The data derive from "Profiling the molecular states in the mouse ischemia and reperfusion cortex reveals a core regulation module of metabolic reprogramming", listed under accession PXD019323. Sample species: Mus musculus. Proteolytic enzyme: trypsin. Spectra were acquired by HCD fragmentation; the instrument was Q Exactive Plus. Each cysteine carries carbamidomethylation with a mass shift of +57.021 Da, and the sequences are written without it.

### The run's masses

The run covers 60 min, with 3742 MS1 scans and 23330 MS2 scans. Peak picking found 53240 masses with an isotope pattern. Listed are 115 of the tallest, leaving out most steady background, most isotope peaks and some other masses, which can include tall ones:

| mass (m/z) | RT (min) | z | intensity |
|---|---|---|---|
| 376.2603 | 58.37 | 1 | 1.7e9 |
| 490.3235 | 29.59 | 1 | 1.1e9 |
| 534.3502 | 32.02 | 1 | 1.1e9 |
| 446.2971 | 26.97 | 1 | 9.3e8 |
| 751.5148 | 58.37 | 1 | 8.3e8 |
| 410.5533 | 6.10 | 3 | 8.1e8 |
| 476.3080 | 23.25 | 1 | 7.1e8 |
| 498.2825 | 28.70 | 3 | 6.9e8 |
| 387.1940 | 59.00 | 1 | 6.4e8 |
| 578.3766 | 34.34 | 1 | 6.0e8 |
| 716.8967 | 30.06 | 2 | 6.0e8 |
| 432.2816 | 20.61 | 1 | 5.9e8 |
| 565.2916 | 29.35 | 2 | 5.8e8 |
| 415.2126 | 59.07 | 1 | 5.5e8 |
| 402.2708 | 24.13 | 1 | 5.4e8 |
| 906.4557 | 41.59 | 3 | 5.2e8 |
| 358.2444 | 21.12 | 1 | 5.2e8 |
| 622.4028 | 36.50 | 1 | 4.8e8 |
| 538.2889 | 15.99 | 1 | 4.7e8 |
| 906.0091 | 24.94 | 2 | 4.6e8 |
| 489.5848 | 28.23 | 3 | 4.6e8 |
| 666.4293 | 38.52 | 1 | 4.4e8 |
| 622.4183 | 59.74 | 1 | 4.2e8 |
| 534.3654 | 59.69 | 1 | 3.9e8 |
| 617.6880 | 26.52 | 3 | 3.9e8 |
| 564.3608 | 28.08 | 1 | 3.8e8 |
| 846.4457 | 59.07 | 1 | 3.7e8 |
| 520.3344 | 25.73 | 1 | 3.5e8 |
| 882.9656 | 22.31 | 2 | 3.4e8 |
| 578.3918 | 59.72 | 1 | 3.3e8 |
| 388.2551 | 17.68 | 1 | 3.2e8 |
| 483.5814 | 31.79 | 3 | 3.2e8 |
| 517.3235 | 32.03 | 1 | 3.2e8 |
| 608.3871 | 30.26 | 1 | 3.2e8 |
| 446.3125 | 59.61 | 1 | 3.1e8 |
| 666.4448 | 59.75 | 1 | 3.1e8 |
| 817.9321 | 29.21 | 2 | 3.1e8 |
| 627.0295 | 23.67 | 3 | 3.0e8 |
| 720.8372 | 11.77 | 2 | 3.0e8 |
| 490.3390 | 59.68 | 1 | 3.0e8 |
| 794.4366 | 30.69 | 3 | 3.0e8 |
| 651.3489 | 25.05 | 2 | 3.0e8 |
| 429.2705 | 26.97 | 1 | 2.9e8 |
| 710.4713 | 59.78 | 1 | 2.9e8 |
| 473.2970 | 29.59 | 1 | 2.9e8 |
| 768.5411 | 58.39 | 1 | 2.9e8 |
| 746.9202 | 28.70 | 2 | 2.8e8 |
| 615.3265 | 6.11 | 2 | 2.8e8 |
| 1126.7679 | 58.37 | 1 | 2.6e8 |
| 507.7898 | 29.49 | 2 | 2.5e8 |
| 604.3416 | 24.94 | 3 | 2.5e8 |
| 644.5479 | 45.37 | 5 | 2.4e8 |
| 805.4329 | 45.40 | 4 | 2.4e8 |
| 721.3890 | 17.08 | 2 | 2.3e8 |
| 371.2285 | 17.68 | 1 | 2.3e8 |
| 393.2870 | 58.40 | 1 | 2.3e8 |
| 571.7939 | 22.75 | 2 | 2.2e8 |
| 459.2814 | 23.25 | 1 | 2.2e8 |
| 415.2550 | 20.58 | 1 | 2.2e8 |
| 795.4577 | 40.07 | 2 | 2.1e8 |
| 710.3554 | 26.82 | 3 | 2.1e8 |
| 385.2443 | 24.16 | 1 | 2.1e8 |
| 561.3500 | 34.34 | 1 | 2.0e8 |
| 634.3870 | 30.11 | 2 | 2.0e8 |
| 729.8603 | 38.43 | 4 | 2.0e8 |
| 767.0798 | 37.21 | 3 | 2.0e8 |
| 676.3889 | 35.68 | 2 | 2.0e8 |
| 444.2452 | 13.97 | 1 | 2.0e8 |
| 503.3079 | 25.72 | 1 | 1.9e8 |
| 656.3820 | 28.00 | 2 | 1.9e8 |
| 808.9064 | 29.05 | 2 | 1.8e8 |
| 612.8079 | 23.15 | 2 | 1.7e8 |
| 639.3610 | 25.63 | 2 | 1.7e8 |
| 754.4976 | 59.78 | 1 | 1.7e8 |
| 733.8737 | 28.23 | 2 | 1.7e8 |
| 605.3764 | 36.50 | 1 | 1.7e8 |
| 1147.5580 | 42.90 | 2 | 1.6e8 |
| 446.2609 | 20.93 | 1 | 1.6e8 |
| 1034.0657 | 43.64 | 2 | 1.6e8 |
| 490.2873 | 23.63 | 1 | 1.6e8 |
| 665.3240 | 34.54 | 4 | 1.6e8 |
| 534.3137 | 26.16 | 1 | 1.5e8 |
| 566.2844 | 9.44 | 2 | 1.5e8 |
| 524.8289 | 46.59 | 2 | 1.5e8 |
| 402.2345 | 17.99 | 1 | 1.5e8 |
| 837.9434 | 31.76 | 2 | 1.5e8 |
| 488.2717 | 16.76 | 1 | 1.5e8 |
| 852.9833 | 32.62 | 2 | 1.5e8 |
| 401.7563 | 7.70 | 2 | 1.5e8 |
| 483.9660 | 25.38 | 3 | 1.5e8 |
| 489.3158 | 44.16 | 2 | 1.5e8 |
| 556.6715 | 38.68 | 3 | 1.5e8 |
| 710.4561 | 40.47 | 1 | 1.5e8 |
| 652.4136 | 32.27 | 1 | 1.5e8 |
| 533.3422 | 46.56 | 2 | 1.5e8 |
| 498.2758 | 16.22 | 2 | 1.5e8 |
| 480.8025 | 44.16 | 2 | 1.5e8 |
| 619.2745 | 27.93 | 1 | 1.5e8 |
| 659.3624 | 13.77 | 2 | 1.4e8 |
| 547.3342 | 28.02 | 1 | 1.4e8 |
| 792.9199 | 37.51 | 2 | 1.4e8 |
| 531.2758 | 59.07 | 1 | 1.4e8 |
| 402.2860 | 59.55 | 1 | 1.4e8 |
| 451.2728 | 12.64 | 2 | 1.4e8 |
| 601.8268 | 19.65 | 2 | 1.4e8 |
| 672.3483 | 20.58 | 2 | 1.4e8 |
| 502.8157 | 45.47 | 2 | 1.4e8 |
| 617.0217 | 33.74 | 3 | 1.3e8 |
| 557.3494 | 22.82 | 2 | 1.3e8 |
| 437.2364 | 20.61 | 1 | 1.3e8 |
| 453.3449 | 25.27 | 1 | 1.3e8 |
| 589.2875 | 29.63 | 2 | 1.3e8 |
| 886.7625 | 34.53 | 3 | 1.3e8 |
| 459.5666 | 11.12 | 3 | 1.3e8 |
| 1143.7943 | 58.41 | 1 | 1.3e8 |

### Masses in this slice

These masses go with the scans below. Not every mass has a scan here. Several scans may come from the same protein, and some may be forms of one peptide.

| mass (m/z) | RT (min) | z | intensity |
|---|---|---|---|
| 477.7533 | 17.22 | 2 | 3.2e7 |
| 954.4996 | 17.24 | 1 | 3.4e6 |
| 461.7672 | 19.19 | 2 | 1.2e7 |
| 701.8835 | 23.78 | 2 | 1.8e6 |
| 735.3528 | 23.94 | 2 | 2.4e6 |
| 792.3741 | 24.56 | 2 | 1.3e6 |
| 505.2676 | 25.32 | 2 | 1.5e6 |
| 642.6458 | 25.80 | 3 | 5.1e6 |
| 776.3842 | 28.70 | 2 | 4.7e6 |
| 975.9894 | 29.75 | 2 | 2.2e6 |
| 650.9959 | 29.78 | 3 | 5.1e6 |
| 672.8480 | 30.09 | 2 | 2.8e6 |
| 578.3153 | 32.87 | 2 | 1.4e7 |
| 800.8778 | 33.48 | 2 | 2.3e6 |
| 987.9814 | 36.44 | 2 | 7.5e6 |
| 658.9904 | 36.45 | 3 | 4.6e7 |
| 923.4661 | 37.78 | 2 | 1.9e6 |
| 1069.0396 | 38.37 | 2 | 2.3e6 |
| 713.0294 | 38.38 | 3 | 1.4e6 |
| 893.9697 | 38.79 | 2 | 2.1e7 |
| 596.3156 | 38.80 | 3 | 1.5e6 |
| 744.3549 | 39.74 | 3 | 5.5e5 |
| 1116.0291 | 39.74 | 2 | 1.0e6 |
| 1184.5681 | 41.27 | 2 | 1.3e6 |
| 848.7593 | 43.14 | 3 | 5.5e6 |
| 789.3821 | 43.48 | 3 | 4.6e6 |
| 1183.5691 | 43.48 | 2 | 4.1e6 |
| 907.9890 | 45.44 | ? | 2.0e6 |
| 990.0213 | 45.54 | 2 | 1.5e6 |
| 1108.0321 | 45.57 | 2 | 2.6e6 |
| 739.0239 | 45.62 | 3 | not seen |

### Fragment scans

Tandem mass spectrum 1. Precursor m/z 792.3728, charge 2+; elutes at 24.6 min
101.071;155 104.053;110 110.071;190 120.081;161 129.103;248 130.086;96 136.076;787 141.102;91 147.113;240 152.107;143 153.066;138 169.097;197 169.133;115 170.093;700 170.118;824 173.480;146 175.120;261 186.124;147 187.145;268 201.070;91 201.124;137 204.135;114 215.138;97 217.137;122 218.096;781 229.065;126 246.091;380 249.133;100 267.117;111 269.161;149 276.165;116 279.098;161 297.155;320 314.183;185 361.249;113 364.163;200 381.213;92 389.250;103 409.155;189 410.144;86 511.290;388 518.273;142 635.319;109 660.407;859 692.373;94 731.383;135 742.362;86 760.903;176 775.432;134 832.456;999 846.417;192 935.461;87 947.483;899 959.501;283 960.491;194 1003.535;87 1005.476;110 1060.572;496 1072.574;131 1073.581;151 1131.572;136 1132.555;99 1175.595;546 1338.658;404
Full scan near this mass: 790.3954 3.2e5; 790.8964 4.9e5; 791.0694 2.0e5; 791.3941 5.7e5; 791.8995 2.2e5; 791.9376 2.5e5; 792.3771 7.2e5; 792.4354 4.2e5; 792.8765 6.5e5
Peptide: NMYDLDGDGK(hib)ITR
Certainty: highly likely
Source protein: Visinin-like protein 1 (Vsnl1, P62761)
Explained peaks: 832.46 y7+ | 947.48 y8+ | 660.41 y5+ | 136.08 Imm-Y | 218.10 a2+ | 1175.60 y10+ | 1060.57 y9+ | 1338.66 y11+ | 246.09 b2+ | 187.15 internal-IT-CO | 175.12 y1+ | 409.16 b3+ | 279.10 internal-YD | 775.43 y6+ | 229.07 b2-NH3+ | 276.17 y2+ | 104.05 Imm-M | 389.25 y3+ | 215.14 internal-IT

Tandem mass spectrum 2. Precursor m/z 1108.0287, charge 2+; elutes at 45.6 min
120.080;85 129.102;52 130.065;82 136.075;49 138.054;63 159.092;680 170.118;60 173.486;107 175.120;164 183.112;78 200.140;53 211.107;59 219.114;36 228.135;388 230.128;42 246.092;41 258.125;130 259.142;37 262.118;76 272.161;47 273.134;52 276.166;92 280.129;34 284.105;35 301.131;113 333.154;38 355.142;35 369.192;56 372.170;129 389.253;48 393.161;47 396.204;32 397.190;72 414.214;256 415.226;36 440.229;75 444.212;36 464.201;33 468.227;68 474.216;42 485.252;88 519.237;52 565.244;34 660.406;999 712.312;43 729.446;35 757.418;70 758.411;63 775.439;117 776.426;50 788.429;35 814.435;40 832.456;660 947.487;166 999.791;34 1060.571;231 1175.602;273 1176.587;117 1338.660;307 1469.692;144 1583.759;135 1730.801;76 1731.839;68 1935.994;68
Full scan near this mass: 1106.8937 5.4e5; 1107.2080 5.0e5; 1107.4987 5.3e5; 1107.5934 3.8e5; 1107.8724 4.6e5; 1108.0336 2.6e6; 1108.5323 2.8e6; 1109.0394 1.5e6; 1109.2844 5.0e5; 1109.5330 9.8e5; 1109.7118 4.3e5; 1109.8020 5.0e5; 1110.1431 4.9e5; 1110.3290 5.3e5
Relative to scan 1, this peptide measures about 631.31 Da heavier. Shared peaks include that scan's y3+, y5+, y6+, y7+, y8+, y9+, y10+ and y11+.
Peptide: LNWAFNMYDLDGDGK(hib)ITR
Certainty: highly likely
Source protein: Visinin-like protein 1 (Vsnl1, P62761)
Explained peaks: 660.41 y5+ | 159.09 Imm-W | 832.46 y7+ | 228.14 b2+ | 1338.66 y11+ | 1175.60 y10+ | 414.21 b3+ | 1060.57 y9+ | 947.49 y8+ | 175.12 y1+ | 1469.69 y12+ | 1583.76 y13+ | 258.13 internal-WA | 372.17 internal-NWA | 775.44 y6+ | 301.13 internal-NW | 276.17 y2+ | 485.25 b4+ | 120.08 Imm-F | 262.12 internal-FN | 1730.80 y14+ | 397.19 b3-NH3+ | 757.42 y6-H2O+ | 468.23 b4-NH3+ | 758.41 y6-NH3+ | 211.11 b2-NH3+ | 200.14 a2+ | 519.24 internal-NWAF | 273.13 internal-NW-CO | 136.08 Imm-Y | 389.25 y3+ | 272.16 internal-GK(hib) | 393.16 internal-FNM | 230.13 internal-WA-CO | 246.09 internal-NM | 814.44 y7-H2O+ | 333.15 internal-AFN | 259.14 y2-NH3+ | 219.11 internal-AF | 444.21 internal-GDGK(hib) | 464.20 internal-AFNM | 396.20 b3-H2O+

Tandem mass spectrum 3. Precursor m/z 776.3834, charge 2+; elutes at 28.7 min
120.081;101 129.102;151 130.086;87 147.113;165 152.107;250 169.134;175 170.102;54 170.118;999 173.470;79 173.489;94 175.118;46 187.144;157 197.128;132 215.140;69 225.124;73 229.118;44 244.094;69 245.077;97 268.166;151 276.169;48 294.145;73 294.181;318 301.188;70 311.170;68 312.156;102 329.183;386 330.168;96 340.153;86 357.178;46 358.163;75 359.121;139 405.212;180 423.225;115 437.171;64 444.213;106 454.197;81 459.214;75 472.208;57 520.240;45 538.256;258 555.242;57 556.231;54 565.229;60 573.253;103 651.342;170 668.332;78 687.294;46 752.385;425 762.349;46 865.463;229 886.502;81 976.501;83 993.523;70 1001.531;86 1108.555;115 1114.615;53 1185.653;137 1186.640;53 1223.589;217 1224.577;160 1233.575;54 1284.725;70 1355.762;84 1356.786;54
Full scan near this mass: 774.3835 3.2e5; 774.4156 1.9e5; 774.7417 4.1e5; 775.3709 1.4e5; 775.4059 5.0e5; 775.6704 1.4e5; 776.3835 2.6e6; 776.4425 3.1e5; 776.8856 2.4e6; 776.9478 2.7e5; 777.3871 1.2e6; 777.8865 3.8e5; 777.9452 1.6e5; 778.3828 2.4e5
Peptide: NK(hib)DDQITLDEFK
Certainty: highly likely
Source protein: Visinin-like protein 1 (Vsnl1, P62761)
Explained peaks: 752.39 y6+ | 329.18 b2+ | 294.18 y2+ | 538.26 y4+ | 865.46 y7+ | 1223.59 y10+ | 405.21 y3-H2O+ | 651.34 y5+ | 147.11 y1+ | 187.14 internal-IT-CO | 129.10 y1-H2O+ | 359.12 internal-DDQ | 197.13 internal-IT-H2O | 423.23 y3+ | 1108.56 y9+ | 444.21 b3+ | 573.25 internal-K(hib)DDQ | 312.16 b2-NH3+ | 120.08 Imm-F | 245.08 internal-DE | 330.17 internal-K(hib)D | 130.09 y1-NH3+ | 340.15 internal-LDE-H2O | 976.50 y8-NH3+ | 459.21 internal-TLDE | 358.16 internal-LDE | 993.52 y8+ | 301.19 a2+ | 244.09 internal-DQ | 215.14 internal-IT | 311.17 b2-H2O+ | 472.21 internal-DDQI | 276.17 y2-H2O+ | 357.18 internal-DQI | 687.29 b5+ | 520.24 y4-H2O+ | 229.12 internal-LD

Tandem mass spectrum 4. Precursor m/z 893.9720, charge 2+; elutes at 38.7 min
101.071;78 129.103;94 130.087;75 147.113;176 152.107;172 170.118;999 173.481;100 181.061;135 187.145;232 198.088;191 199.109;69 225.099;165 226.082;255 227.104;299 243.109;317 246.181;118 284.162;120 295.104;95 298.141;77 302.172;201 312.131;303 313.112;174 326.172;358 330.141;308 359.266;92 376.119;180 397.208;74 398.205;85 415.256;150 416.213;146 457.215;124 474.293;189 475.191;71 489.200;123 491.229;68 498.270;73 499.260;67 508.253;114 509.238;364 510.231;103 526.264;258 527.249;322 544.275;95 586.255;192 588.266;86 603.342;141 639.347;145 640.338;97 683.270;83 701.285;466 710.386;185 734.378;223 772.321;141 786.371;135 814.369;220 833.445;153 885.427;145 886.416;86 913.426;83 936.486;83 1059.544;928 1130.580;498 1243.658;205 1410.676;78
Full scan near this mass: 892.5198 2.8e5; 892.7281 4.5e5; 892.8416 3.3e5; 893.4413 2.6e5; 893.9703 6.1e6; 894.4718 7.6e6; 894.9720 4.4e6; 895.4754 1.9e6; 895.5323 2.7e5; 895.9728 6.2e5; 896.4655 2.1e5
Peptide: QNSK(hib)LAPEVMEDLVK
Certainty: highly likely
Source protein: Visinin-like protein 1 (Vsnl1, P62761)
Explained peaks: 1059.54 y9+ | 1130.58 y10+ | 701.29 internal-PEVMED | 326.17 internal-PEV | 527.25 b4-NH3+ | 243.11 b2+ | 330.14 b3+ | 312.13 b3-H2O+ | 227.10 internal-PE | 526.26 b4-H2O+ | 226.08 b2-NH3+ | 734.38 y6+ | 1243.66 y11+ | 302.17 internal-SK(hib) | 586.26 internal-PEVME | 474.29 y4+ | 710.39 b6-H2O+ | 376.12 internal-MED | 147.11 y1+ | 313.11 b3-NH3+ | 225.10 b2-H2O+ | 833.45 y7+ | 415.26 internal-SK(hib)L | 416.21 internal-NSK(hib) | 639.35 b5-H2O+ | 603.34 y5+ | 457.22 internal-PEVM | 489.20 internal-EVME | 284.16 internal-SK(hib)-H2O | 246.18 y2+ | 640.34 b5-NH3+ | 544.28 b4+ | 129.10 y1-H2O+ | 359.27 y3+ | 398.21 internal-NSK(hib)-H2O | 936.49 b8-H2O+ | 101.07 a1+ | 298.14 internal-APE | 130.09 y1-NH3+ | 397.21 internal-APEV | 199.11 internal-PE-CO

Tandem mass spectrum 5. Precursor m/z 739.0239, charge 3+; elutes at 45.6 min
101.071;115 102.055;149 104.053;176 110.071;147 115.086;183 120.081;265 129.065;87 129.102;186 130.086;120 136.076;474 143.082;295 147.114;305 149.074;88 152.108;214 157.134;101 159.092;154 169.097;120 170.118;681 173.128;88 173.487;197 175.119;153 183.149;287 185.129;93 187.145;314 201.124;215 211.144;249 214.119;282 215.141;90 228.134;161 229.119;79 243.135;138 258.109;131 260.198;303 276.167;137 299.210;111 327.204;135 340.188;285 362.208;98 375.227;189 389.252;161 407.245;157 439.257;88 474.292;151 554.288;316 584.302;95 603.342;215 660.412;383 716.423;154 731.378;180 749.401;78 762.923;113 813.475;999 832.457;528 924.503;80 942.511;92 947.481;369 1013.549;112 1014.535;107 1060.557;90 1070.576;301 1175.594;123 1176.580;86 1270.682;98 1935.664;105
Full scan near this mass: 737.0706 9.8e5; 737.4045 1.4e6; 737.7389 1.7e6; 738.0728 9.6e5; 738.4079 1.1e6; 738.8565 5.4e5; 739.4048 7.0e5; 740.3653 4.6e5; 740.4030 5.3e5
Same neutral mass as scan 2, at another charge and at about the same time. Recurring here: that scan's y1+, y2+, y3+, y5+, y7+, y8+, y9+ and y10+.
Peptide: LNWAFNMYDLDGDGK(hib)ITR
Certainty: highly likely
Source protein: Visinin-like protein 1 (Vsnl1, P62761)
Explained peaks: 832.46 y7+ | 136.08 Imm-Y | 660.41 y5+ | 947.48 y8+ | 120.08 Imm-F | 104.05 Imm-M | 389.25 y3+ | 228.13 b2+ | 159.09 Imm-W | 175.12 y1+ | 276.17 y2+ | 1175.59 y10+ | 1060.56 y9+

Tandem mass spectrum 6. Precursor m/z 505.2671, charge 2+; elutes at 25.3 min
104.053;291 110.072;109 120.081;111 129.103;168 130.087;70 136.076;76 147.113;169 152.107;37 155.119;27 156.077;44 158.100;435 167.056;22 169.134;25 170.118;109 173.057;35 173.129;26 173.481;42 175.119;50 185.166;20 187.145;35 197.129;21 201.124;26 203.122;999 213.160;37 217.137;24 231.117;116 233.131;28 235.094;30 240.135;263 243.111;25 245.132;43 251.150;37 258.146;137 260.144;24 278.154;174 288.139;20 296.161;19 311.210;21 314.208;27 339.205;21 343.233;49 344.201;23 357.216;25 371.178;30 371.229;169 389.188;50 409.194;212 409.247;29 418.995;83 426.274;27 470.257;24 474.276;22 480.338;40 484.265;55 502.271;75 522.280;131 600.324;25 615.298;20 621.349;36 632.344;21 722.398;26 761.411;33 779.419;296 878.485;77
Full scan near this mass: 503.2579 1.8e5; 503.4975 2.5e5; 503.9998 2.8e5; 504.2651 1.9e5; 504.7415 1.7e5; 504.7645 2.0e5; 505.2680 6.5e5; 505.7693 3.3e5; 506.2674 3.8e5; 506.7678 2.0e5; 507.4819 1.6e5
Peptide: MVGTVIMMK
Certainty: almost certain
Source protein: Visinin-like protein 1 (Vsnl1, P62761)
Explained peaks: 203.12 a2+ | 779.42 y7+ | 104.05 Imm-M | 240.14 internal-VGT-H2O | 409.19 y3+ | 278.15 y2+ | 147.11 y1+ | 371.23 internal-GTVI | 129.10 y1-H2O+ | 258.15 internal-VGT | 522.28 y4+ | 231.12 b2+ | 878.49 y8+ | 130.09 y1-NH3+ | 389.19 b4+ | 245.13 internal-IM | 213.16 internal-VI | 621.35 y5+ | 761.41 y7-H2O+ | 371.18 b4-H2O+ | 314.21 internal-TVI | 722.40 y6+ | 201.12 internal-TV | 173.13 internal-TV-CO | 357.22 internal-VGTV | 260.14 a3+ | 217.14 internal-IM-CO | 344.20 internal-VIM | 288.14 b3+ | 185.17 internal-VI-CO

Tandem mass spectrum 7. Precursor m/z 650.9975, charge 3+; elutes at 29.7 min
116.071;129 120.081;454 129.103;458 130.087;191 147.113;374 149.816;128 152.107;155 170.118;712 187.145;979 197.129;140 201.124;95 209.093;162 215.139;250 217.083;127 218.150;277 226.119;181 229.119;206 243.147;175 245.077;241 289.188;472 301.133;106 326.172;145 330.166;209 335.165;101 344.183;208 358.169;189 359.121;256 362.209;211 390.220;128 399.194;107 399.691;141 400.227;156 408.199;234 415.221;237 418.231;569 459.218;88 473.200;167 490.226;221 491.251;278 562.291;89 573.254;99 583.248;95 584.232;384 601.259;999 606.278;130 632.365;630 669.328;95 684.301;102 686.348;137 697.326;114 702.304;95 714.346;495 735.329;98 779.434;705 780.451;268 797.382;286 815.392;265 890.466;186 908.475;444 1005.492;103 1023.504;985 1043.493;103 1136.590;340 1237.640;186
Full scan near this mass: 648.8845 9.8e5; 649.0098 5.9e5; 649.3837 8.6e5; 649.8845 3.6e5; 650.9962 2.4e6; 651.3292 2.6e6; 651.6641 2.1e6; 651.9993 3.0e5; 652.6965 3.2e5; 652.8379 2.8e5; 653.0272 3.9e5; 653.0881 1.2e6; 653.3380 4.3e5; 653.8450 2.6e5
Peptide: NKDDQITLDEFK(hib)EAAK
Certainty: highly likely
Source protein: Visinin-like protein 1 (Vsnl1, P62761)
Explained peaks: 601.26 b5+ | 1023.50 y8+ | 187.15 internal-IT-CO | 779.43 y6+ | 632.37 y5+ | 418.23 y4+ | 714.35 b6+ | 289.19 y3+ | 129.10 y1-H2O+ | 120.08 Imm-F | 908.48 y7+ | 584.23 b5-NH3+ | 147.11 y1+ | 1136.59 y9+ | 797.38 b7-H2O+ | 491.25 internal-EFK(hib) | 218.15 y2+ | 815.39 b7+ | 359.12 internal-DDQ | 215.14 internal-IT | 245.08 internal-DE | 415.22 internal-K(hib)EA | 408.20 b7++ | 362.21 internal-FK(hib) | 330.17 internal-TLD | 344.18 internal-K(hib)E | 229.12 internal-LD | 130.09 y1-NH3+ | 358.17 b3+ | 890.47 y7-H2O+ | 1237.64 y10+ | 226.12 b2-NH3+ | 243.15 b2+ | 473.20 b4+ | 326.17 internal-K(hib)E-H2O | 399.69 b7-NH3++ | 197.13 internal-IT-H2O | 686.35 a6+ | 606.28 internal-DEFK(hib) | 390.22 y6++ | 217.08 internal-DE-CO | 399.19 b7-H2O++ | 301.13 b5++ | 1005.49 y8-H2O+ | 201.12 y2-NH3+ | 583.25 b5-H2O+ | 562.29 internal-FK(hib)EA

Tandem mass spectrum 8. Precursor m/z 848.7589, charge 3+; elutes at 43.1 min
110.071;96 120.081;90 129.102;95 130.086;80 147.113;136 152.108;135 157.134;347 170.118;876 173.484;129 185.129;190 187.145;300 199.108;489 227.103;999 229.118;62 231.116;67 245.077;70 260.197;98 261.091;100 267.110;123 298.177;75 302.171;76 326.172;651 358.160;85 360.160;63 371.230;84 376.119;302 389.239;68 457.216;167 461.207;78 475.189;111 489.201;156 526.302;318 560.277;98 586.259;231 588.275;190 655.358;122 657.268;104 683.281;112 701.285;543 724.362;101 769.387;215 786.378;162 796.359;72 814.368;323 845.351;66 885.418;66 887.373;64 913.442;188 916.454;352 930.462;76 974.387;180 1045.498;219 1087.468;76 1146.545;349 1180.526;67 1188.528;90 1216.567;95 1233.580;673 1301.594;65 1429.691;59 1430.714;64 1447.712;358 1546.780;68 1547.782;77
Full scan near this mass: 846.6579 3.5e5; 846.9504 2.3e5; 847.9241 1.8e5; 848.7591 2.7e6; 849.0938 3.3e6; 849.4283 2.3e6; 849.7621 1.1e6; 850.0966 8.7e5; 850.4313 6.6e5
Peptide: LAPEVMEDLVK(hib)STEFNEHELK
Certainty: highly likely
Source protein: Visinin-like protein 1 (Vsnl1, P62761)
Explained peaks: 1233.58 y10+ | 326.17 internal-PEV | 701.29 internal-PEVMED | 1447.71 y11+ | 916.45 y7+ | 1146.55 y9+ | 157.13 a2+ | 526.30 y4+ | 376.12 internal-MED | 586.26 internal-PEVME | 1045.50 y8+ | 769.39 y6+ | 185.13 b2+ | 457.22 internal-PEVM | 489.20 internal-EVME | 147.11 y1+ | 475.19 internal-VMED | 724.36 y11++ | 260.20 y2+ | 110.07 Imm-H | 129.10 y1-H2O+ | 120.08 Imm-F | 358.16 internal-EDL | 371.23 y3-H2O+ | 130.09 y1-NH3+ | 1547.78 y12+ iso1 | 389.24 y3+ | 1546.78 y12+ | 360.16 internal-EVM | 1429.69 y11-H2O+

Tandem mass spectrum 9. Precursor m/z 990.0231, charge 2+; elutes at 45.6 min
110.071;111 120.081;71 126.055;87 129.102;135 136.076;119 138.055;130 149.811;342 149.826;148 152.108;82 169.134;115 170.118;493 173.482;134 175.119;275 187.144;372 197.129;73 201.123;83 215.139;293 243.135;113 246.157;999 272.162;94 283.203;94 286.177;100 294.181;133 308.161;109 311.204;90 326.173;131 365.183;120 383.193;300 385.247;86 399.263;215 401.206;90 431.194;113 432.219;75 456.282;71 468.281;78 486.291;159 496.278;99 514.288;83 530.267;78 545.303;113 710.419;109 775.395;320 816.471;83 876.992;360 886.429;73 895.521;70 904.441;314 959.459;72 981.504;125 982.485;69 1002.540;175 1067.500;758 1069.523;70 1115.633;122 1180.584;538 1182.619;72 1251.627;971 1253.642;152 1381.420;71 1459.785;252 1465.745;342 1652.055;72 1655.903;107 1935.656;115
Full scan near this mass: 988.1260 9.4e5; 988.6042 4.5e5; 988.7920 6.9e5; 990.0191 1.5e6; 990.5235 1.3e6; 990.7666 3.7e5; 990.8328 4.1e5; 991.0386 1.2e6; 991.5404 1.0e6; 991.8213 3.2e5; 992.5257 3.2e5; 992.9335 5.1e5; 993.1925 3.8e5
Peptide: ELTGLK(hib)ALYETELADAR
Certainty: highly likely
Source protein: Lamin-B1 (Lmnb1, P14733)
Explained peaks: 246.16 y2+ | 1251.63 y11+ | 1067.50 y9+ | 1180.58 y10+ | 1465.75 y12+ | 775.40 y7+ | 904.44 y8+ | 383.19 b4-H2O+ | 215.14 a2+ | 175.12 y1+ | 399.26 internal-LK(hib)A | 486.29 a5+ | 326.17 b3-H2O+ | 981.50 precursor-NH3++ | 136.08 Imm-Y | 243.14 b2+ | 545.30 y5+ | 286.18 internal-K(hib)A | 496.28 b5-H2O+ | 272.16 internal-LTG | 401.21 b4+ | 385.25 internal-GLK(hib) | 514.29 b5+ | 432.22 y4+ | 886.43 y8-H2O+ | 456.28 internal-GLK(hib)A | 895.52 b8-NH3+

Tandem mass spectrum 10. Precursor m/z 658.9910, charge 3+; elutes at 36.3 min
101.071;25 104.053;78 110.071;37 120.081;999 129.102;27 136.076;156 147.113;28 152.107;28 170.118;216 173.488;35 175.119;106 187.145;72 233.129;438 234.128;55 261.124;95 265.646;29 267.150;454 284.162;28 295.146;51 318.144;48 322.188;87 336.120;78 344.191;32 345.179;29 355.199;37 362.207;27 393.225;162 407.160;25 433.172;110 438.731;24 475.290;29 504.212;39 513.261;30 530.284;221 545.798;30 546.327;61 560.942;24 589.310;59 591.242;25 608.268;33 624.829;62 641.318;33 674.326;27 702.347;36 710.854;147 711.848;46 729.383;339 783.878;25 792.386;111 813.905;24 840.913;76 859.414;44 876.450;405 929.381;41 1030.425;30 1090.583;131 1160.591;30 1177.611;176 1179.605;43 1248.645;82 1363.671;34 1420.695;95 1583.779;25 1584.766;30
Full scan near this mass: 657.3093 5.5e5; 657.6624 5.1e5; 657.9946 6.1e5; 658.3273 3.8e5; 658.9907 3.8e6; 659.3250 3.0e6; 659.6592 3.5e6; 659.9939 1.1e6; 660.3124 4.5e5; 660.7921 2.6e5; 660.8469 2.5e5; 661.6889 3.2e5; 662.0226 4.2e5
Peptide: FFPYGDASK(hib)FAQHAFR
Certainty: highly likely
Source protein: Visinin-like protein 1 (Vsnl1, P62761) (or a close relative)
Explained peaks: 120.08 Imm-F | 267.15 a2+ | 233.13 internal-PY-CO | 876.45 y7+ | 729.38 y6+ | 530.28 y4+ | 1177.61 y9+ | 393.23 y3+ | 136.08 Imm-Y | 710.85 y12++ | 1090.58 y8+ | 792.39 y13++ | 433.17 internal-PYGD | 175.12 y1+ | 261.12 internal-PY | 1420.70 y12+ | 322.19 y2+ | 1248.65 y10+ | 336.12 internal-YGD | 840.91 y14++ | 624.83 y10++ | 589.31 y9++ | 295.15 b2+ | 318.14 internal-PYG | 504.21 internal-PYGDA | 110.07 Imm-H | 702.35 y12-NH3++ | 1363.67 y11+ | 641.32 y5-NH3+ | 1160.59 y9-NH3+ | 545.80 y8++ | 513.26 y4-NH3+ | 265.65 y4++ | 362.21 internal-K(hib)F | 783.88 y13-NH3++ | 591.24 internal-PYGDAS | 1583.78 y13+ | 101.07 Imm-Q | 407.16 internal-YGDA | 438.73 y7++ | 560.94 y14+++

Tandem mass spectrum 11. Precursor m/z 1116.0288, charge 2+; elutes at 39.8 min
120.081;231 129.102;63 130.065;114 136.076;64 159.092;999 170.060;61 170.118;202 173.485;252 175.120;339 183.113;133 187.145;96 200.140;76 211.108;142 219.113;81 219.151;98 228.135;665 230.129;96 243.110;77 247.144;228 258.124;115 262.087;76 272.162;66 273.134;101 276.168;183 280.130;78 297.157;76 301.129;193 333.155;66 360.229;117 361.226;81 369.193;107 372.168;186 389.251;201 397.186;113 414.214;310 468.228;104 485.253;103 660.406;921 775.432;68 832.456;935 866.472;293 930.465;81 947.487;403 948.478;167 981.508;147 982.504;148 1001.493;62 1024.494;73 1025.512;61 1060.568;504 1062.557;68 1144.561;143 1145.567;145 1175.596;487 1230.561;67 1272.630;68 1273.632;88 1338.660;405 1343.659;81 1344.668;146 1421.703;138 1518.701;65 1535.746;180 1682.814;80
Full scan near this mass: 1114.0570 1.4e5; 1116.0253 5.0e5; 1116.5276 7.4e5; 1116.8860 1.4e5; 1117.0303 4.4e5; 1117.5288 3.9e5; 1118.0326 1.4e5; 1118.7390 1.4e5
Against scan 5, the neutral mass is about 15.99 Da heavier. Shared peaks include that scan's y1+, y2+, y3+, y5+, y7+, y8+, y9+ and y10+.
Peptide: LNWAFNM(ox)YDLDGDGK(hib)ITR
Certainty: highly likely
Source protein: Visinin-like protein 1 (Vsnl1, P62761)
Explained peaks: 159.09 Imm-W | 832.46 y7+ | 660.41 y5+ | 228.14 b2+ | 1060.57 y9+ | 1175.60 y10+ | 1338.66 y11+ | 947.49 y8+ | 175.12 y1+ | 414.21 b3+ | 120.08 Imm-F | 389.25 y3+ | 301.13 internal-NW | 372.17 internal-NWA | 276.17 y2+ | 1535.75 y13-CH4SO+ | 211.11 b2-NH3+ | 1421.70 y12-CH4SO+ | 258.12 internal-WA | 397.19 b3-NH3+ | 468.23 b4-NH3+ | 485.25 b4+ | 273.13 internal-NW-CO | 230.13 internal-WA-CO | 219.11 internal-AF | 1682.81 y14-CH4SO+ | 200.14 a2+ | 262.09 internal-NM(ox) | 775.43 y6+ | 333.16 internal-AFN | 272.16 internal-GK(hib) | 136.08 Imm-Y

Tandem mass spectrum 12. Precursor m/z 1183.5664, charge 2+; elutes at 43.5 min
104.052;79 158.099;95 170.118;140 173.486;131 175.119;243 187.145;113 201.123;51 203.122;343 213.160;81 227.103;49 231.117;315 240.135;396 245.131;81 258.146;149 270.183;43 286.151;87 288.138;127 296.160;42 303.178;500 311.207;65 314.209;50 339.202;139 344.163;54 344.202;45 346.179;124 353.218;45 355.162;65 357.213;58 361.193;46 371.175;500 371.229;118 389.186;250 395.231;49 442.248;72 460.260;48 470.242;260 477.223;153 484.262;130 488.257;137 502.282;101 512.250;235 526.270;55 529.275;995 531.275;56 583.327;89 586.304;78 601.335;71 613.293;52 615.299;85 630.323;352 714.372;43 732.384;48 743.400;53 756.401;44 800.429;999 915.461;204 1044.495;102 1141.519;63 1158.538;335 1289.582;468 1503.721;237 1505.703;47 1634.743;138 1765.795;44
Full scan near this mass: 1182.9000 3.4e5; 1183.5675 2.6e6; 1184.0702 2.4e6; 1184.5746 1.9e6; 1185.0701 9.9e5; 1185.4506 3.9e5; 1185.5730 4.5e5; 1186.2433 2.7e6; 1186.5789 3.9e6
Compared with scan 6, the neutral mass is about 1356.60 Da heavier. Recurring here: scan 6's b2+, b3+ and b4+. Moved by the same mass: scan 6's y1+ to 1503.72 (y12+ here), y2+ to 1634.74 (y13+ here), y3+ to 1765.80 (y14+ here).
Peptide: MVGTVIMMK(hib)MNEDGLTPEQR
Certainty: highly likely
Source protein: Visinin-like protein 1 (Vsnl1, P62761)
Explained peaks: 800.43 y7+ | 529.28 y4+ | 371.18 b4-H2O+ | 303.18 y2+ | 1289.58 y11+ | 240.14 internal-VGT-H2O | 630.32 y5+ | 203.12 a2+ | 1158.54 y10+ | 231.12 b2+ | 470.24 b5-H2O+ | 389.19 b4+ | 175.12 y1+ | 1503.72 y12+ | 512.25 y4-NH3+ | 915.46 y8+ | 477.22 internal-MMK(hib) | 258.15 internal-VGT | 1634.74 y13+ | 488.26 b5+ | 288.14 b3+ | 346.18 internal-MK(hib) | 371.23 internal-GTVI | 1044.50 y9+ | 583.33 b6-H2O+ | 286.15 y2-NH3+ | 213.16 internal-VI | 245.13 internal-IM | 104.05 Imm-M | 601.34 b6+ | 355.16 internal-PEQ | 1141.52 y10-NH3+ | 357.21 internal-VGTV | 743.40 y6+ | 613.29 y5-NH3+ | 201.12 internal-TV | 314.21 internal-TVI | 227.10 internal-PE | 460.26 a5+ | 732.38 b7+ | 361.19 a4+ | 344.20 internal-VIM | 1765.80 y14+ | 714.37 b7-H2O+

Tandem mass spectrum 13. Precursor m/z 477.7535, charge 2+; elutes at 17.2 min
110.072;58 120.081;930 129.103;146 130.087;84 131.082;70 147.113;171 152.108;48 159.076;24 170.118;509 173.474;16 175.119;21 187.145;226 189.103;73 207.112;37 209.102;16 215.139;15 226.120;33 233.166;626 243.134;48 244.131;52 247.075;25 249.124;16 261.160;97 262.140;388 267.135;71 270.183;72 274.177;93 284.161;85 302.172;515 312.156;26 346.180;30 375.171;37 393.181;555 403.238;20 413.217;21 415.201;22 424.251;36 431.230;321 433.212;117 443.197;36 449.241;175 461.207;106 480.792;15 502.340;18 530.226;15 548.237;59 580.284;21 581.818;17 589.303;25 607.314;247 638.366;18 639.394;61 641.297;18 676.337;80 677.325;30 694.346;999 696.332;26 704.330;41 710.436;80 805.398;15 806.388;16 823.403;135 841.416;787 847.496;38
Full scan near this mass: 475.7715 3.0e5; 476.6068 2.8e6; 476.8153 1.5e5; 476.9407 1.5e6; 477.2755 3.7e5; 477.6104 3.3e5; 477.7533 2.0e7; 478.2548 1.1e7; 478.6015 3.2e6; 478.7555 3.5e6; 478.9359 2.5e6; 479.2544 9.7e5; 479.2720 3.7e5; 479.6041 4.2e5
Peptide: IFSK(hib)MDK
Certainty: highly likely
Source protein: Visinin-like protein 1 (Vsnl1, P62761)
Explained peaks: 694.35 y5+ | 120.08 Imm-F | 841.42 y6+ | 233.17 a2+ | 393.18 y3+ | 302.17 internal-SK(hib) | 262.14 y2+ | 431.23 internal-FSK(hib)-H2O | 607.31 y4+ | 449.24 internal-FSK(hib) | 147.11 y1+ | 129.10 y1-H2O+ | 823.40 y6-H2O+ | 433.21 internal-SK(hib)M | 461.21 internal-K(hib)MD | 261.16 b2+ | 274.18 internal-SK(hib)-CO | 284.16 internal-SK(hib)-H2O | 130.09 y1-NH3+ | 676.34 b5-NH3+ | 548.24 internal-SK(hib)MD | 244.13 y2-H2O+ | 375.17 y3-H2O+ | 677.33 y5-NH3+ | 346.18 internal-K(hib)M | 247.08 internal-MD | 589.30 y4-H2O+ | 415.20 internal-SK(hib)M-H2O | 580.28 internal-FSK(hib)M

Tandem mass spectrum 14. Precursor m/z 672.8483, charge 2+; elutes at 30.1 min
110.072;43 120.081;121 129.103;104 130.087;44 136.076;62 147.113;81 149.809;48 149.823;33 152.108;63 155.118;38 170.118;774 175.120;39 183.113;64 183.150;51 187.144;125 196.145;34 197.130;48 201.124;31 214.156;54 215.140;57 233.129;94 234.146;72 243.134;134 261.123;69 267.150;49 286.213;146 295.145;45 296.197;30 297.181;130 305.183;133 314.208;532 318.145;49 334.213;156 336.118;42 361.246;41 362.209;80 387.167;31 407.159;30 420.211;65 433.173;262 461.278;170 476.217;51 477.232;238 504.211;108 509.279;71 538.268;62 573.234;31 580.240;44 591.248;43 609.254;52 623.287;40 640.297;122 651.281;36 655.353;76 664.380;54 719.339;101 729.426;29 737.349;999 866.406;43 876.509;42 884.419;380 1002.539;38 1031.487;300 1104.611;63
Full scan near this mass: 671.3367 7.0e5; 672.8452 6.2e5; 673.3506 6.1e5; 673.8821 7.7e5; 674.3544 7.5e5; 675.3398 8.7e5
Peptide: VK(hib)FFPYGDASK
Certainty: highly likely
Source protein: Visinin-like protein 1 (Vsnl1, P62761)
Explained peaks: 737.35 y7+ | 314.21 b2+ | 884.42 y8+ | 1031.49 y9+ | 433.17 internal-PYGD | 477.23 y5+ | 461.28 b3+ | 334.21 internal-K(hib)F-CO | 286.21 a2+ | 305.18 y3+ | 297.18 b2-NH3+ | 640.30 y6+ | 120.08 Imm-F | 504.21 internal-PYGDA | 129.10 y1-H2O+ | 719.34 y7-H2O+ | 233.13 internal-PY-CO | 147.11 y1+ | 362.21 internal-K(hib)F | 234.15 y2+ | 509.28 internal-K(hib)FF | 261.12 internal-PY | 420.21 y4+ | 136.08 Imm-Y | 267.15 internal-FF-CO | 318.15 internal-PYG | 295.15 internal-FF | 130.09 y1-NH3+ | 866.41 y8-H2O+ | 591.25 internal-PYGDAS | 336.12 internal-YGD | 407.16 internal-YGDA | 296.20 b2-H2O+

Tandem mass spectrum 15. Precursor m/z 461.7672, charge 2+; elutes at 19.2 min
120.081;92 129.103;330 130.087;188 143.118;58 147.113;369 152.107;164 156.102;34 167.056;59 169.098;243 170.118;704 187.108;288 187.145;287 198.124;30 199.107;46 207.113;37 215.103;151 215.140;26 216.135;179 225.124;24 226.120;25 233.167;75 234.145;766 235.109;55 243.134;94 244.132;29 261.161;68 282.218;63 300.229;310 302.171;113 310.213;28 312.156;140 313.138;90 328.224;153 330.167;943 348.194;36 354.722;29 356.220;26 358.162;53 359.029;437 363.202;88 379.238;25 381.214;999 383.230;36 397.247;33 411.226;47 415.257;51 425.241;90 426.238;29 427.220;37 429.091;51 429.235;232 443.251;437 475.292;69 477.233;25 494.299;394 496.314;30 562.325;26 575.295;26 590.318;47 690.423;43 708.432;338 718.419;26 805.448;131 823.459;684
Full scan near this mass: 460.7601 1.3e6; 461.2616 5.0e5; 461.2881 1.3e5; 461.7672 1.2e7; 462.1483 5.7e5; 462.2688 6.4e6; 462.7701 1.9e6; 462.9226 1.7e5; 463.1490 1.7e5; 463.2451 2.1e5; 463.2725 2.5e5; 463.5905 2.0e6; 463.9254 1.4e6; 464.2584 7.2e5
Peptide: VDK(hib)IFSK
Certainty: highly likely
Source protein: Visinin-like protein 1 (Vsnl1, P62761)
Explained peaks: 381.21 y3+ | 330.17 internal-DK(hib) | 234.15 y2+ | 823.46 y6+ | 443.25 internal-DK(hib)I | 494.30 y4+ | 147.11 y1+ | 708.43 y5+ | 129.10 y1-H2O+ | 300.23 internal-K(hib)I-CO | 187.11 a2+ | 429.24 b3+ | 130.09 y1-NH3+ | 216.14 y2-H2O+ | 328.22 internal-K(hib)I | 215.10 b2+ | 805.45 y6-H2O+ | 302.17 internal-DK(hib)-CO | 120.08 Imm-F | 363.20 y3-H2O+ | 233.17 internal-IF-CO | 475.29 internal-K(hib)IF | 261.16 internal-IF | 235.11 internal-FS | 590.32 internal-DK(hib)IF | 411.23 b3-H2O+ | 690.42 y5-H2O+ | 207.11 internal-FS-CO | 348.19 internal-IFS | 354.72 y5++ | 562.33 internal-K(hib)IFS

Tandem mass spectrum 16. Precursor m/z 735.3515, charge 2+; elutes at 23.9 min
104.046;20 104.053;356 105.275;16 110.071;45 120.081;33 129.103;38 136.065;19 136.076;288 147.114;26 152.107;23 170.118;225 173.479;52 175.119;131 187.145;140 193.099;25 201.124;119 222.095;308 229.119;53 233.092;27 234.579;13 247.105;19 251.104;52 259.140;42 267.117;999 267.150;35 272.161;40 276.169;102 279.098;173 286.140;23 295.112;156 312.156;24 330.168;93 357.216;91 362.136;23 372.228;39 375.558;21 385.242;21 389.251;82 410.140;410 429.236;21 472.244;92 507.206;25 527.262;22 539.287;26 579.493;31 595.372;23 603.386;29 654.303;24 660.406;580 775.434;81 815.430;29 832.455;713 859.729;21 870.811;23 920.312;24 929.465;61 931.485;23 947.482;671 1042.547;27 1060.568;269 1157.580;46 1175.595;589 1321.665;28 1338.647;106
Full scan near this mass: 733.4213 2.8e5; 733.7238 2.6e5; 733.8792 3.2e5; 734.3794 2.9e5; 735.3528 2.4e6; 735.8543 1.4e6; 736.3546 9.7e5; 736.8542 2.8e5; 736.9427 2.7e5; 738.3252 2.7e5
Against scan 1, this peptide measures about 114.04 Da lighter. Recurring here: scan 1's y3+, y5+, y6+, y7+, y8+, y9+, y10+ and y11+. Shifted by that mass: scan 1's b3+ to 295.11 (b2+ here).
Peptide: MYDLDGDGK(hib)ITR
Certainty: highly likely
Source protein: Visinin-like protein 1 (Vsnl1, P62761)
Explained peaks: 267.12 a2+ | 832.46 y7+ | 947.48 y8+ | 1175.60 y10+ | 660.41 y5+ | 410.14 b3+ | 104.05 Imm-M | 136.08 Imm-Y | 1060.57 y9+ | 279.10 internal-YD | 295.11 b2+ | 175.12 y1+ | 201.12 internal-DL-CO | 1338.65 y11+ | 276.17 y2+ | 389.25 y3+ | 775.43 y6+ | 929.47 y8-H2O+ | 229.12 internal-DL | 251.10 internal-YD-CO | 1157.58 y10-H2O+ | 259.14 y2-NH3+ | 272.16 internal-GK(hib) | 372.23 y3-NH3+ | 603.39 y4+ | 815.43 y7-NH3+ | 1042.55 y9-H2O+ | 286.14 internal-LDG

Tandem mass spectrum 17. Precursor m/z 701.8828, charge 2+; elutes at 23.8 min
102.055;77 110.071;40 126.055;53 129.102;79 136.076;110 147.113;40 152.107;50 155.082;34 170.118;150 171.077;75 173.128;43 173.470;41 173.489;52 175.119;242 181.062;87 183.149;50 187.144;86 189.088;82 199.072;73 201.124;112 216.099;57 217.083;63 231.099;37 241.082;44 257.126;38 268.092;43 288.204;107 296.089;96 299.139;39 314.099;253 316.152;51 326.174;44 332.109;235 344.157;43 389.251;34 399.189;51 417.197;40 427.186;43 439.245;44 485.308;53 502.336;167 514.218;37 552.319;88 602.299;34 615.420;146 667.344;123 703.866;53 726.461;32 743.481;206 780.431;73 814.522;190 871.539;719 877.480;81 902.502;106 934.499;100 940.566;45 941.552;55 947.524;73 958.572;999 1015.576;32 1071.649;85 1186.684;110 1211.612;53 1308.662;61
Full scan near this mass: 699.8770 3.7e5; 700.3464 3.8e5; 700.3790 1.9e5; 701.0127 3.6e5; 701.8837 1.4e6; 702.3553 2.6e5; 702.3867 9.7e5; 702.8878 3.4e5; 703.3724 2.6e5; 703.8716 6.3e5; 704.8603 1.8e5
Peptide: ESDLSGAQIK(hib)LR
Certainty: highly likely
Source protein: Lamin-B1 (Lmnb1, P14733)
Explained peaks: 958.57 y8+ | 871.54 y7+ | 314.10 b3-H2O+ | 175.12 y1+ | 332.11 b3+ | 743.48 y5+ | 814.52 y6+ | 502.34 y3+ | 615.42 y4+ | 201.12 internal-LS | 1186.68 y10+ | 288.20 y2+ | 1071.65 y9+ | 189.09 a2+ | 102.06 a1+ | 199.07 b2-H2O+ | 217.08 b2+ | 216.10 internal-SGA | 941.55 y8-NH3+ | 1211.61 b11-NH3+ | 485.31 y3-NH3+ | 316.15 internal-SDL | 940.57 y8-H2O+ | 427.19 b4-H2O+ | 344.16 internal-SGAQ | 173.13 internal-LS-CO | 257.13 internal-GAQ | 514.22 b5-H2O+

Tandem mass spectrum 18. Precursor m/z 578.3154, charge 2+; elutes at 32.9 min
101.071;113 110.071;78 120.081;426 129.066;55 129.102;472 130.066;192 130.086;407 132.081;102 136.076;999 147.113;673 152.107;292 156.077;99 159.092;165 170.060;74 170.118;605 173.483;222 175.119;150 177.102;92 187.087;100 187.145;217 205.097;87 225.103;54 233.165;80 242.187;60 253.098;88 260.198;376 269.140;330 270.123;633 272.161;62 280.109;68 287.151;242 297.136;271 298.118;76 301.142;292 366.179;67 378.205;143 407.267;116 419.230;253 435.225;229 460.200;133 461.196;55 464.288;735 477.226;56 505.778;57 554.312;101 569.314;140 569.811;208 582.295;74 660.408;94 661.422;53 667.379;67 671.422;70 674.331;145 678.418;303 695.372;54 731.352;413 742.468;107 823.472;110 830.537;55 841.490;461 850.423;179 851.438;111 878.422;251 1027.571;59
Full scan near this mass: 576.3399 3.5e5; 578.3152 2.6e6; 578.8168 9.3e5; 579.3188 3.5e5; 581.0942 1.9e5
Peptide: QWYK(hib)GFLK
Certainty: more likely than not
Other candidates: QWYK(hib)GFIK - less likely
Source protein: Visinin-like protein 1 (Vsnl1, P62761) (or a close relative)
Explained peaks for the first candidate: 136.08 Imm-Y | 464.29 y4+ | 147.11 y1+ | 129.10 y1-H2O+ | 841.49 y6+ | 120.08 Imm-F | 731.35 b5-H2O+ | 130.09 y1-NH3+ | 260.20 y2+ | 678.42 y5+ | 297.14 b2-H2O+ | 419.23 internal-K(hib)GF | 878.42 b6-H2O+ | 287.15 a2+ | 435.23 internal-YK(hib)G | 159.09 Imm-W | 674.33 b4-H2O+ | 378.21 internal-YK(hib) | 569.31 precursor-H2O++ | 460.20 b3-H2O+ | 407.27 y3+ | 101.07 a1+ | 177.10 internal-GF-CO | 205.10 internal-GF | 298.12 b2-NH3+ | 582.30 internal-YK(hib)GF | 366.18 b5-H2O++ | 272.16 internal-K(hib)G | 242.19 y2-H2O+ | 1027.57 y7+ | 505.78 y7-NH3++

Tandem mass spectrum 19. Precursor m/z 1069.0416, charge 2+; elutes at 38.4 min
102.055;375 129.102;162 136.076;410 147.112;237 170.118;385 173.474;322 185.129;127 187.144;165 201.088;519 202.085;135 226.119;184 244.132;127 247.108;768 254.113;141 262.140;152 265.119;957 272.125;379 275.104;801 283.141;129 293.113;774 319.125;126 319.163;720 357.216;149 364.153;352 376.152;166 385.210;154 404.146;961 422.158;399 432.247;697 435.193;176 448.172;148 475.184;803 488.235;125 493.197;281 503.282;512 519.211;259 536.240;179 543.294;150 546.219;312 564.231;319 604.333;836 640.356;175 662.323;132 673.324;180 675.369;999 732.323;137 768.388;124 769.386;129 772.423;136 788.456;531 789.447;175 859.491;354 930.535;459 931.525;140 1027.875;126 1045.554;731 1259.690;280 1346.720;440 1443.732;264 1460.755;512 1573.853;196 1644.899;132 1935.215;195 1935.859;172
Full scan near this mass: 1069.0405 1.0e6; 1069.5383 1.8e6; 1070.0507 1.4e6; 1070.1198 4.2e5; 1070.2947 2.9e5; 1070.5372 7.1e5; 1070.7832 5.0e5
Peptide: EYEAALNSK(hib)DAALATALGDK
Certainty: highly likely
Source protein: Lamin-B1 (Lmnb1, P14733)
Explained peaks: 675.37 y7+ | 404.15 b3-H2O+ | 265.12 a2+ | 604.33 y6+ | 475.18 b4-H2O+ | 275.10 b2-H2O+ | 293.11 b2+ | 1045.55 y11+ | 319.16 y3+ | 432.25 y4+ | 788.46 y8+ | 201.09 internal-EA | 1460.76 y14+ | 503.28 y5+ | 930.54 y10+ | 1346.72 y13+ | 136.08 Imm-Y | 422.16 b3+ | 272.13 internal-EAA | 102.06 a1+ | 859.49 y9+ | 364.15 internal-YEA | 564.23 b5+ | 546.22 b5-H2O+ | 493.20 b4+ | 1259.69 y12+ | 1443.73 y14-NH3+ | 147.11 y1+ | 1573.85 y15+ | 536.24 a5+ | 129.10 y1-H2O+ | 385.21 internal-EAAL | 262.14 y2+ | 357.22 internal-ALAT | 254.11 internal-EAA-H2O | 202.09 internal-NS | 1644.90 y16+ | 244.13 y2-H2O+ | 185.13 internal-AL | 488.24 internal-SK(hib)DA

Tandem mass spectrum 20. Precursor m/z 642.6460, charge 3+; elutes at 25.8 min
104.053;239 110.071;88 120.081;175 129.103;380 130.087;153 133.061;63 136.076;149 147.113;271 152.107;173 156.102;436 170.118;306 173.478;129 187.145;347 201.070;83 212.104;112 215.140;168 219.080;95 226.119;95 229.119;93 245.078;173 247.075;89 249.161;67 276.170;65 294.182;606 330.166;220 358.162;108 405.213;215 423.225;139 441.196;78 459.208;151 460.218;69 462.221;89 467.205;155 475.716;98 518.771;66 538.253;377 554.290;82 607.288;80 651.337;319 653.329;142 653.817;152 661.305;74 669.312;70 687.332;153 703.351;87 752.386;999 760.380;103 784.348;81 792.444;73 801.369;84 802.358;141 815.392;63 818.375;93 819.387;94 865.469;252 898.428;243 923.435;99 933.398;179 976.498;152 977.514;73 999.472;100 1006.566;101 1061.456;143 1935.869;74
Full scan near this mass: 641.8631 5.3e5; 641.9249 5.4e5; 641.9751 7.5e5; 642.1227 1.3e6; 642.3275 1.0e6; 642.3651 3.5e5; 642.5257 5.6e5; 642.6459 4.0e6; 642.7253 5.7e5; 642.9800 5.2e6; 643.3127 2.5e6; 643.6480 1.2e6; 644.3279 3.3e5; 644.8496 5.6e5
Compared with scan 3, this peptide measures about 374.16 Da heavier. Recurring here: scan 3's y1+, y2+, y3+, y4+, y5+, y6+ and y7+. Shifted by that mass: that scan's b2+ to 703.35 (b5+ here), b3+ to 818.38 (b6+ here), b5+ to 1061.46 (b8+ here).
Peptide: MDKNK(hib)DDQITLDEFK
Certainty: more likely than not
Other candidates: MDK(hib)NKDDQITLDEFK - less likely
Source protein: Visinin-like protein 1 (Vsnl1, P62761)
Explained peaks for the first candidate: 752.39 y6+ | 294.18 y2+ | 129.10 y1-H2O+ | 538.25 y4+ | 187.15 internal-IT-CO | 651.34 y5+ | 147.11 y1+ | 865.47 y7+ | 104.05 Imm-M | 330.17 internal-K(hib)D | 405.21 y3-H2O+ | 933.40 b7+ | 120.08 Imm-F | 245.08 internal-DE | 215.14 internal-IT | 467.21 b7++ | 130.09 y1-NH3+ | 976.50 y8-NH3+ | 459.21 internal-TLDE | 1061.46 b8+ | 423.23 y3+ | 358.16 internal-LDE | 219.08 a2+ | 818.38 b6+ | 229.12 internal-LD | 247.08 b2+ | 703.35 b5+ | 276.17 y2-H2O+

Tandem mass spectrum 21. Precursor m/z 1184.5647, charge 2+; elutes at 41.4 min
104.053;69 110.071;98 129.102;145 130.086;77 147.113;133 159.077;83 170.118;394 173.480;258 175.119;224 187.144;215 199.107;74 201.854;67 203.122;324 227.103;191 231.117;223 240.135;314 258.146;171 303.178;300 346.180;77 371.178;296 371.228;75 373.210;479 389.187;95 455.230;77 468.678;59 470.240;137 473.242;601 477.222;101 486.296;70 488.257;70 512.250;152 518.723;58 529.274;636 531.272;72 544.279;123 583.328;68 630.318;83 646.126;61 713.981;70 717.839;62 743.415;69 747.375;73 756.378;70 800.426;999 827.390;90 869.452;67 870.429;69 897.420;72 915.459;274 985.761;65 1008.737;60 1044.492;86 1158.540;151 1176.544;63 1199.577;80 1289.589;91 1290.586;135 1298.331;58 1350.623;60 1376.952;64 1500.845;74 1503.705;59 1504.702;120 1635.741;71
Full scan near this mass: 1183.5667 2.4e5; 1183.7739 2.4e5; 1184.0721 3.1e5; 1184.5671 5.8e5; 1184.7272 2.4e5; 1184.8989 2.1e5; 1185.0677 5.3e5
Peptide: MVGTVIMMK(hib)MN(deam)EDGLTPEQR selected as M+1
Certainty: more likely than not
Other candidates: MVGTVIMMK(hib)MNEDGLTPEQR selected as M+2 - less likely
Source protein: Visinin-like protein 1 (Vsnl1, P62761)
Explained peaks for the first candidate: 800.43 y7+ | 529.27 y4+ | 203.12 a2+ | 240.14 internal-VGT-H2O | 303.18 y2+ | 371.18 b4-H2O+ | 915.46 y8+ | 175.12 y1+ | 231.12 b2+ | 227.10 internal-PE | 258.15 internal-VGT | 512.25 y4-NH3+ | 470.24 b5-H2O+ | 1290.59 y11+ | 1504.70 y12+ | 477.22 internal-MMK(hib) | 389.19 b4+ | 1044.49 y9+ | 630.32 y5+ | 159.08 internal-GT | 346.18 internal-MK(hib) | 371.23 internal-GTVI | 199.11 internal-TP | 1635.74 y13+ | 488.26 b5+ | 743.42 y6+ | 104.05 Imm-M | 583.33 b6-H2O+ | 717.84 b12-H2O++

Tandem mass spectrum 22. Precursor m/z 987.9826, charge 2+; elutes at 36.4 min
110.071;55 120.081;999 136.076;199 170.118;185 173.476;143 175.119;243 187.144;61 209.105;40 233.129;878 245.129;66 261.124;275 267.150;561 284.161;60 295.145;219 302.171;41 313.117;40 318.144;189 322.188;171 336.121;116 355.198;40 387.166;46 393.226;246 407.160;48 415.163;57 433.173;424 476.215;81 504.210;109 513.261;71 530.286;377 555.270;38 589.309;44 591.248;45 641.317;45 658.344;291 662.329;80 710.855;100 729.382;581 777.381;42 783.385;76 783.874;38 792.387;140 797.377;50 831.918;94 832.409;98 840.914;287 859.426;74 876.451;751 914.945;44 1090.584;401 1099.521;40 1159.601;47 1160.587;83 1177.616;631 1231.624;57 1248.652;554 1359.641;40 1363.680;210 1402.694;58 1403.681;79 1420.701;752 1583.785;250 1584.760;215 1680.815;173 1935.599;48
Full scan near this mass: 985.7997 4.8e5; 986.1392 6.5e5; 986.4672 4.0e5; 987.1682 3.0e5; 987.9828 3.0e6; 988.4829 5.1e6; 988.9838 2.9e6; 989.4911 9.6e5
Same neutral mass as scan 10, in a different charge state and at about the same time. Recurring here: that scan's y9+, y9++, y10+, y11+, y12+, y12++, y13++ and y14++.
Peptide: FFPYGDASK(hib)FAQHAFR
Certainty: highly likely
Source protein: Visinin-like protein 1 (Vsnl1, P62761) (or a close relative)
Explained peaks: 120.08 Imm-F | 233.13 internal-PY-CO | 1420.70 y12+ | 876.45 y7+ | 1177.62 y9+ | 729.38 y6+ | 267.15 a2+ | 1248.65 y10+ | 433.17 internal-PYGD | 1090.58 y8+ | 530.29 y4+ | 658.34 y5+ | 840.91 y14++ | 261.12 internal-PY | 393.23 y3+ | 175.12 y1+ | 295.15 b2+ | 1363.68 y11+ | 136.08 Imm-Y | 318.14 internal-PYG | 1680.82 y14+ | 322.19 y2+ | 792.39 y13++ | 336.12 internal-YGD | 504.21 internal-PYGDA | 710.86 y12++ | 1160.59 y9-NH3+ | 1403.68 y12-NH3+ | 783.39 y13-H2O++ | 859.43 y7-NH3+ | 513.26 y4-NH3+ | 245.13 internal-FP | 284.16 internal-SK(hib)-H2O | 1402.69 y12-H2O+ | 1231.62 y10-NH3+ | 110.07 Imm-H | 407.16 internal-YGDA | 1159.60 y9-H2O+ | 591.25 internal-PYGDAS | 641.32 y5-NH3+ | 589.31 y9++ | 302.17 internal-SK(hib) | 209.11 internal-HA | 1099.52 b9+ | 783.87 y13-NH3++

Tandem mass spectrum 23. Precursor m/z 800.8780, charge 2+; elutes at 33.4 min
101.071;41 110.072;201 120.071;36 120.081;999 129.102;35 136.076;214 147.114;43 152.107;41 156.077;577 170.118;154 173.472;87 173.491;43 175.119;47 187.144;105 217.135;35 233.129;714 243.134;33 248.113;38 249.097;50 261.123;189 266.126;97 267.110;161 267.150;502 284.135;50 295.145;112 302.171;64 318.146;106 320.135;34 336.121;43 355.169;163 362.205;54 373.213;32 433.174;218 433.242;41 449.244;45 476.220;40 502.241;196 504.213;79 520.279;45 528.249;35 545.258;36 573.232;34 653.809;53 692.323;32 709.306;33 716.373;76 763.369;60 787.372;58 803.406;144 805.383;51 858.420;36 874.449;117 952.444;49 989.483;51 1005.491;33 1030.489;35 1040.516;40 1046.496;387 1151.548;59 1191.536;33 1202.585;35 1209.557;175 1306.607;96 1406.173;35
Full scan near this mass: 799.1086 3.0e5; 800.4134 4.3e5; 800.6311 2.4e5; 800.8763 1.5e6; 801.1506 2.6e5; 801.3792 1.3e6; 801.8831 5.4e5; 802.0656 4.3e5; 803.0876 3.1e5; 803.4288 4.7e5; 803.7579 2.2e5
Against scan 22, the neutral mass is about 374.21 Da lighter. The peaks in common include scan 22's b2+. Moved by the same mass: scan 22's y4+ to 156.08 (y1+ here), y5+ to 284.14 (y2+ here), y6+ to 355.17 (y3+ here), y7+ to 502.24 (y4+ here), y8+ to 716.37 (y5+ here).
Peptide: FFPYGDASK(hib)FAQH
Certainty: highly likely
Source protein: Visinin-like protein 1 (Vsnl1, P62761) (or a close relative)
Explained peaks: 120.08 Imm-F | 233.13 internal-PY-CO | 156.08 y1+ | 267.15 a2+ | 1046.50 y9+ | 433.17 internal-PYGD | 136.08 Imm-Y | 110.07 Imm-H | 502.24 y4+ | 261.12 internal-PY | 1209.56 y10+ | 355.17 y3+ | 267.11 y2-NH3+ | 803.41 y6+ | 874.45 y7+ | 295.15 b2+ | 318.15 internal-PYG | 266.13 y2-H2O+ | 1306.61 y11+ | 504.21 internal-PYGDA | 716.37 y5+ | 302.17 internal-SK(hib) | 362.21 internal-K(hib)F | 653.81 y11++ | 284.14 y2+ | 520.28 internal-ASK(hib)F | 449.24 internal-SK(hib)F | 336.12 internal-YGD | 101.07 Imm-Q | 433.24 internal-K(hib)FA | 709.31 b6-H2O+ | 1191.54 y10-H2O+

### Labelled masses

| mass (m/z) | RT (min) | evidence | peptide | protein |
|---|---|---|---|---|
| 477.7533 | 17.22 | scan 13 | IFSK(hib)MDK | Vsnl1 |
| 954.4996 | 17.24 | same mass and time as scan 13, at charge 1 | IFSK(hib)MDK | Vsnl1 |
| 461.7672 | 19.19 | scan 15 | VDK(hib)IFSK | Vsnl1 |
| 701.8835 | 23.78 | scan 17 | ESDLSGAQIK(hib)LR | Lmnb1 |
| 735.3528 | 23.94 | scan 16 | MYDLDGDGK(hib)ITR | Vsnl1 |
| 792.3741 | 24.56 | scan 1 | NMYDLDGDGK(hib)ITR | Vsnl1 |
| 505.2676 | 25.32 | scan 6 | MVGTVIMMK | Vsnl1 |
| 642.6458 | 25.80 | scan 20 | MDKNK(hib)DDQITLDEFK (site uncertain) | Vsnl1 |
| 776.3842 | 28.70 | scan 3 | NK(hib)DDQITLDEFK | Vsnl1 |
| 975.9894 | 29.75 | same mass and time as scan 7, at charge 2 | NKDDQITLDEFK(hib)EAAK | Vsnl1 |
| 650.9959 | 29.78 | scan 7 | NKDDQITLDEFK(hib)EAAK | Vsnl1 |
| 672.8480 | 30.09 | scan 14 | VK(hib)FFPYGDASK | Vsnl1 |
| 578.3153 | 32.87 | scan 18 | QWYK(hib)GFLK (I or L uncertain) | Vsnl1 (or a close relative) |
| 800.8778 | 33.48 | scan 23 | FFPYGDASK(hib)FAQH | Vsnl1 (or a close relative) |
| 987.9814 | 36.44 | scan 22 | FFPYGDASK(hib)FAQHAFR | Vsnl1 (or a close relative) |
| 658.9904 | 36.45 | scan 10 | FFPYGDASK(hib)FAQHAFR | Vsnl1 (or a close relative) |
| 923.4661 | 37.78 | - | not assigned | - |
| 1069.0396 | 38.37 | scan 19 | EYEAALNSK(hib)DAALATALGDK | Lmnb1 |
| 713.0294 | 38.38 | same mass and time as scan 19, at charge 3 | EYEAALNSK(hib)DAALATALGDK | Lmnb1 |
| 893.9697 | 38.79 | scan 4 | QNSK(hib)LAPEVMEDLVK | Vsnl1 |
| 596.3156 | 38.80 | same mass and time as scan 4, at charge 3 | QNSK(hib)LAPEVMEDLVK | Vsnl1 |
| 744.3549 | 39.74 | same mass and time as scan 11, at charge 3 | LNWAFNM(ox)YDLDGDGK(hib)ITR | Vsnl1 |
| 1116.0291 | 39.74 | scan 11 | LNWAFNM(ox)YDLDGDGK(hib)ITR | Vsnl1 |
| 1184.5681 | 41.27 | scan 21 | MVGTVIMMK(hib)MN(deam)EDGLTPEQR selected as M+1 (uncertain) | Vsnl1 |
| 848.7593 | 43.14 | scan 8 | LAPEVMEDLVK(hib)STEFNEHELK | Vsnl1 |
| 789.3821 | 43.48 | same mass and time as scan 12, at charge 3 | MVGTVIMMK(hib)MNEDGLTPEQR | Vsnl1 |
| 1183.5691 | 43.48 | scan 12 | MVGTVIMMK(hib)MNEDGLTPEQR | Vsnl1 |
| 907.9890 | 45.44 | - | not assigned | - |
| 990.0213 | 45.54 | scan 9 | ELTGLK(hib)ALYETELADAR | Lmnb1 |
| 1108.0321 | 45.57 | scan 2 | LNWAFNMYDLDGDGK(hib)ITR | Vsnl1 |
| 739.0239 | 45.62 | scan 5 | LNWAFNMYDLDGDGK(hib)ITR | Vsnl1 |

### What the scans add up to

- Scans 1, 2, 3, 4, 5, 6, 7, 8, 10, 11, 12, 13, 14, 15, 16, 18, 20, 21, 22 and 23: 16 peptides of Visinin-like protein 1 (Vsnl1, P62761). These scans cover residues 4-36, 53-70, 101-118 and 131-176 of its 191 residues. 3 of the peptides could also come from a close relative.
- Scans 9, 17 and 19: 3 peptides of Lamin-B1 (Lmnb1, P14733). These scans cover residues 75-91 and 126-157 of its 588 residues.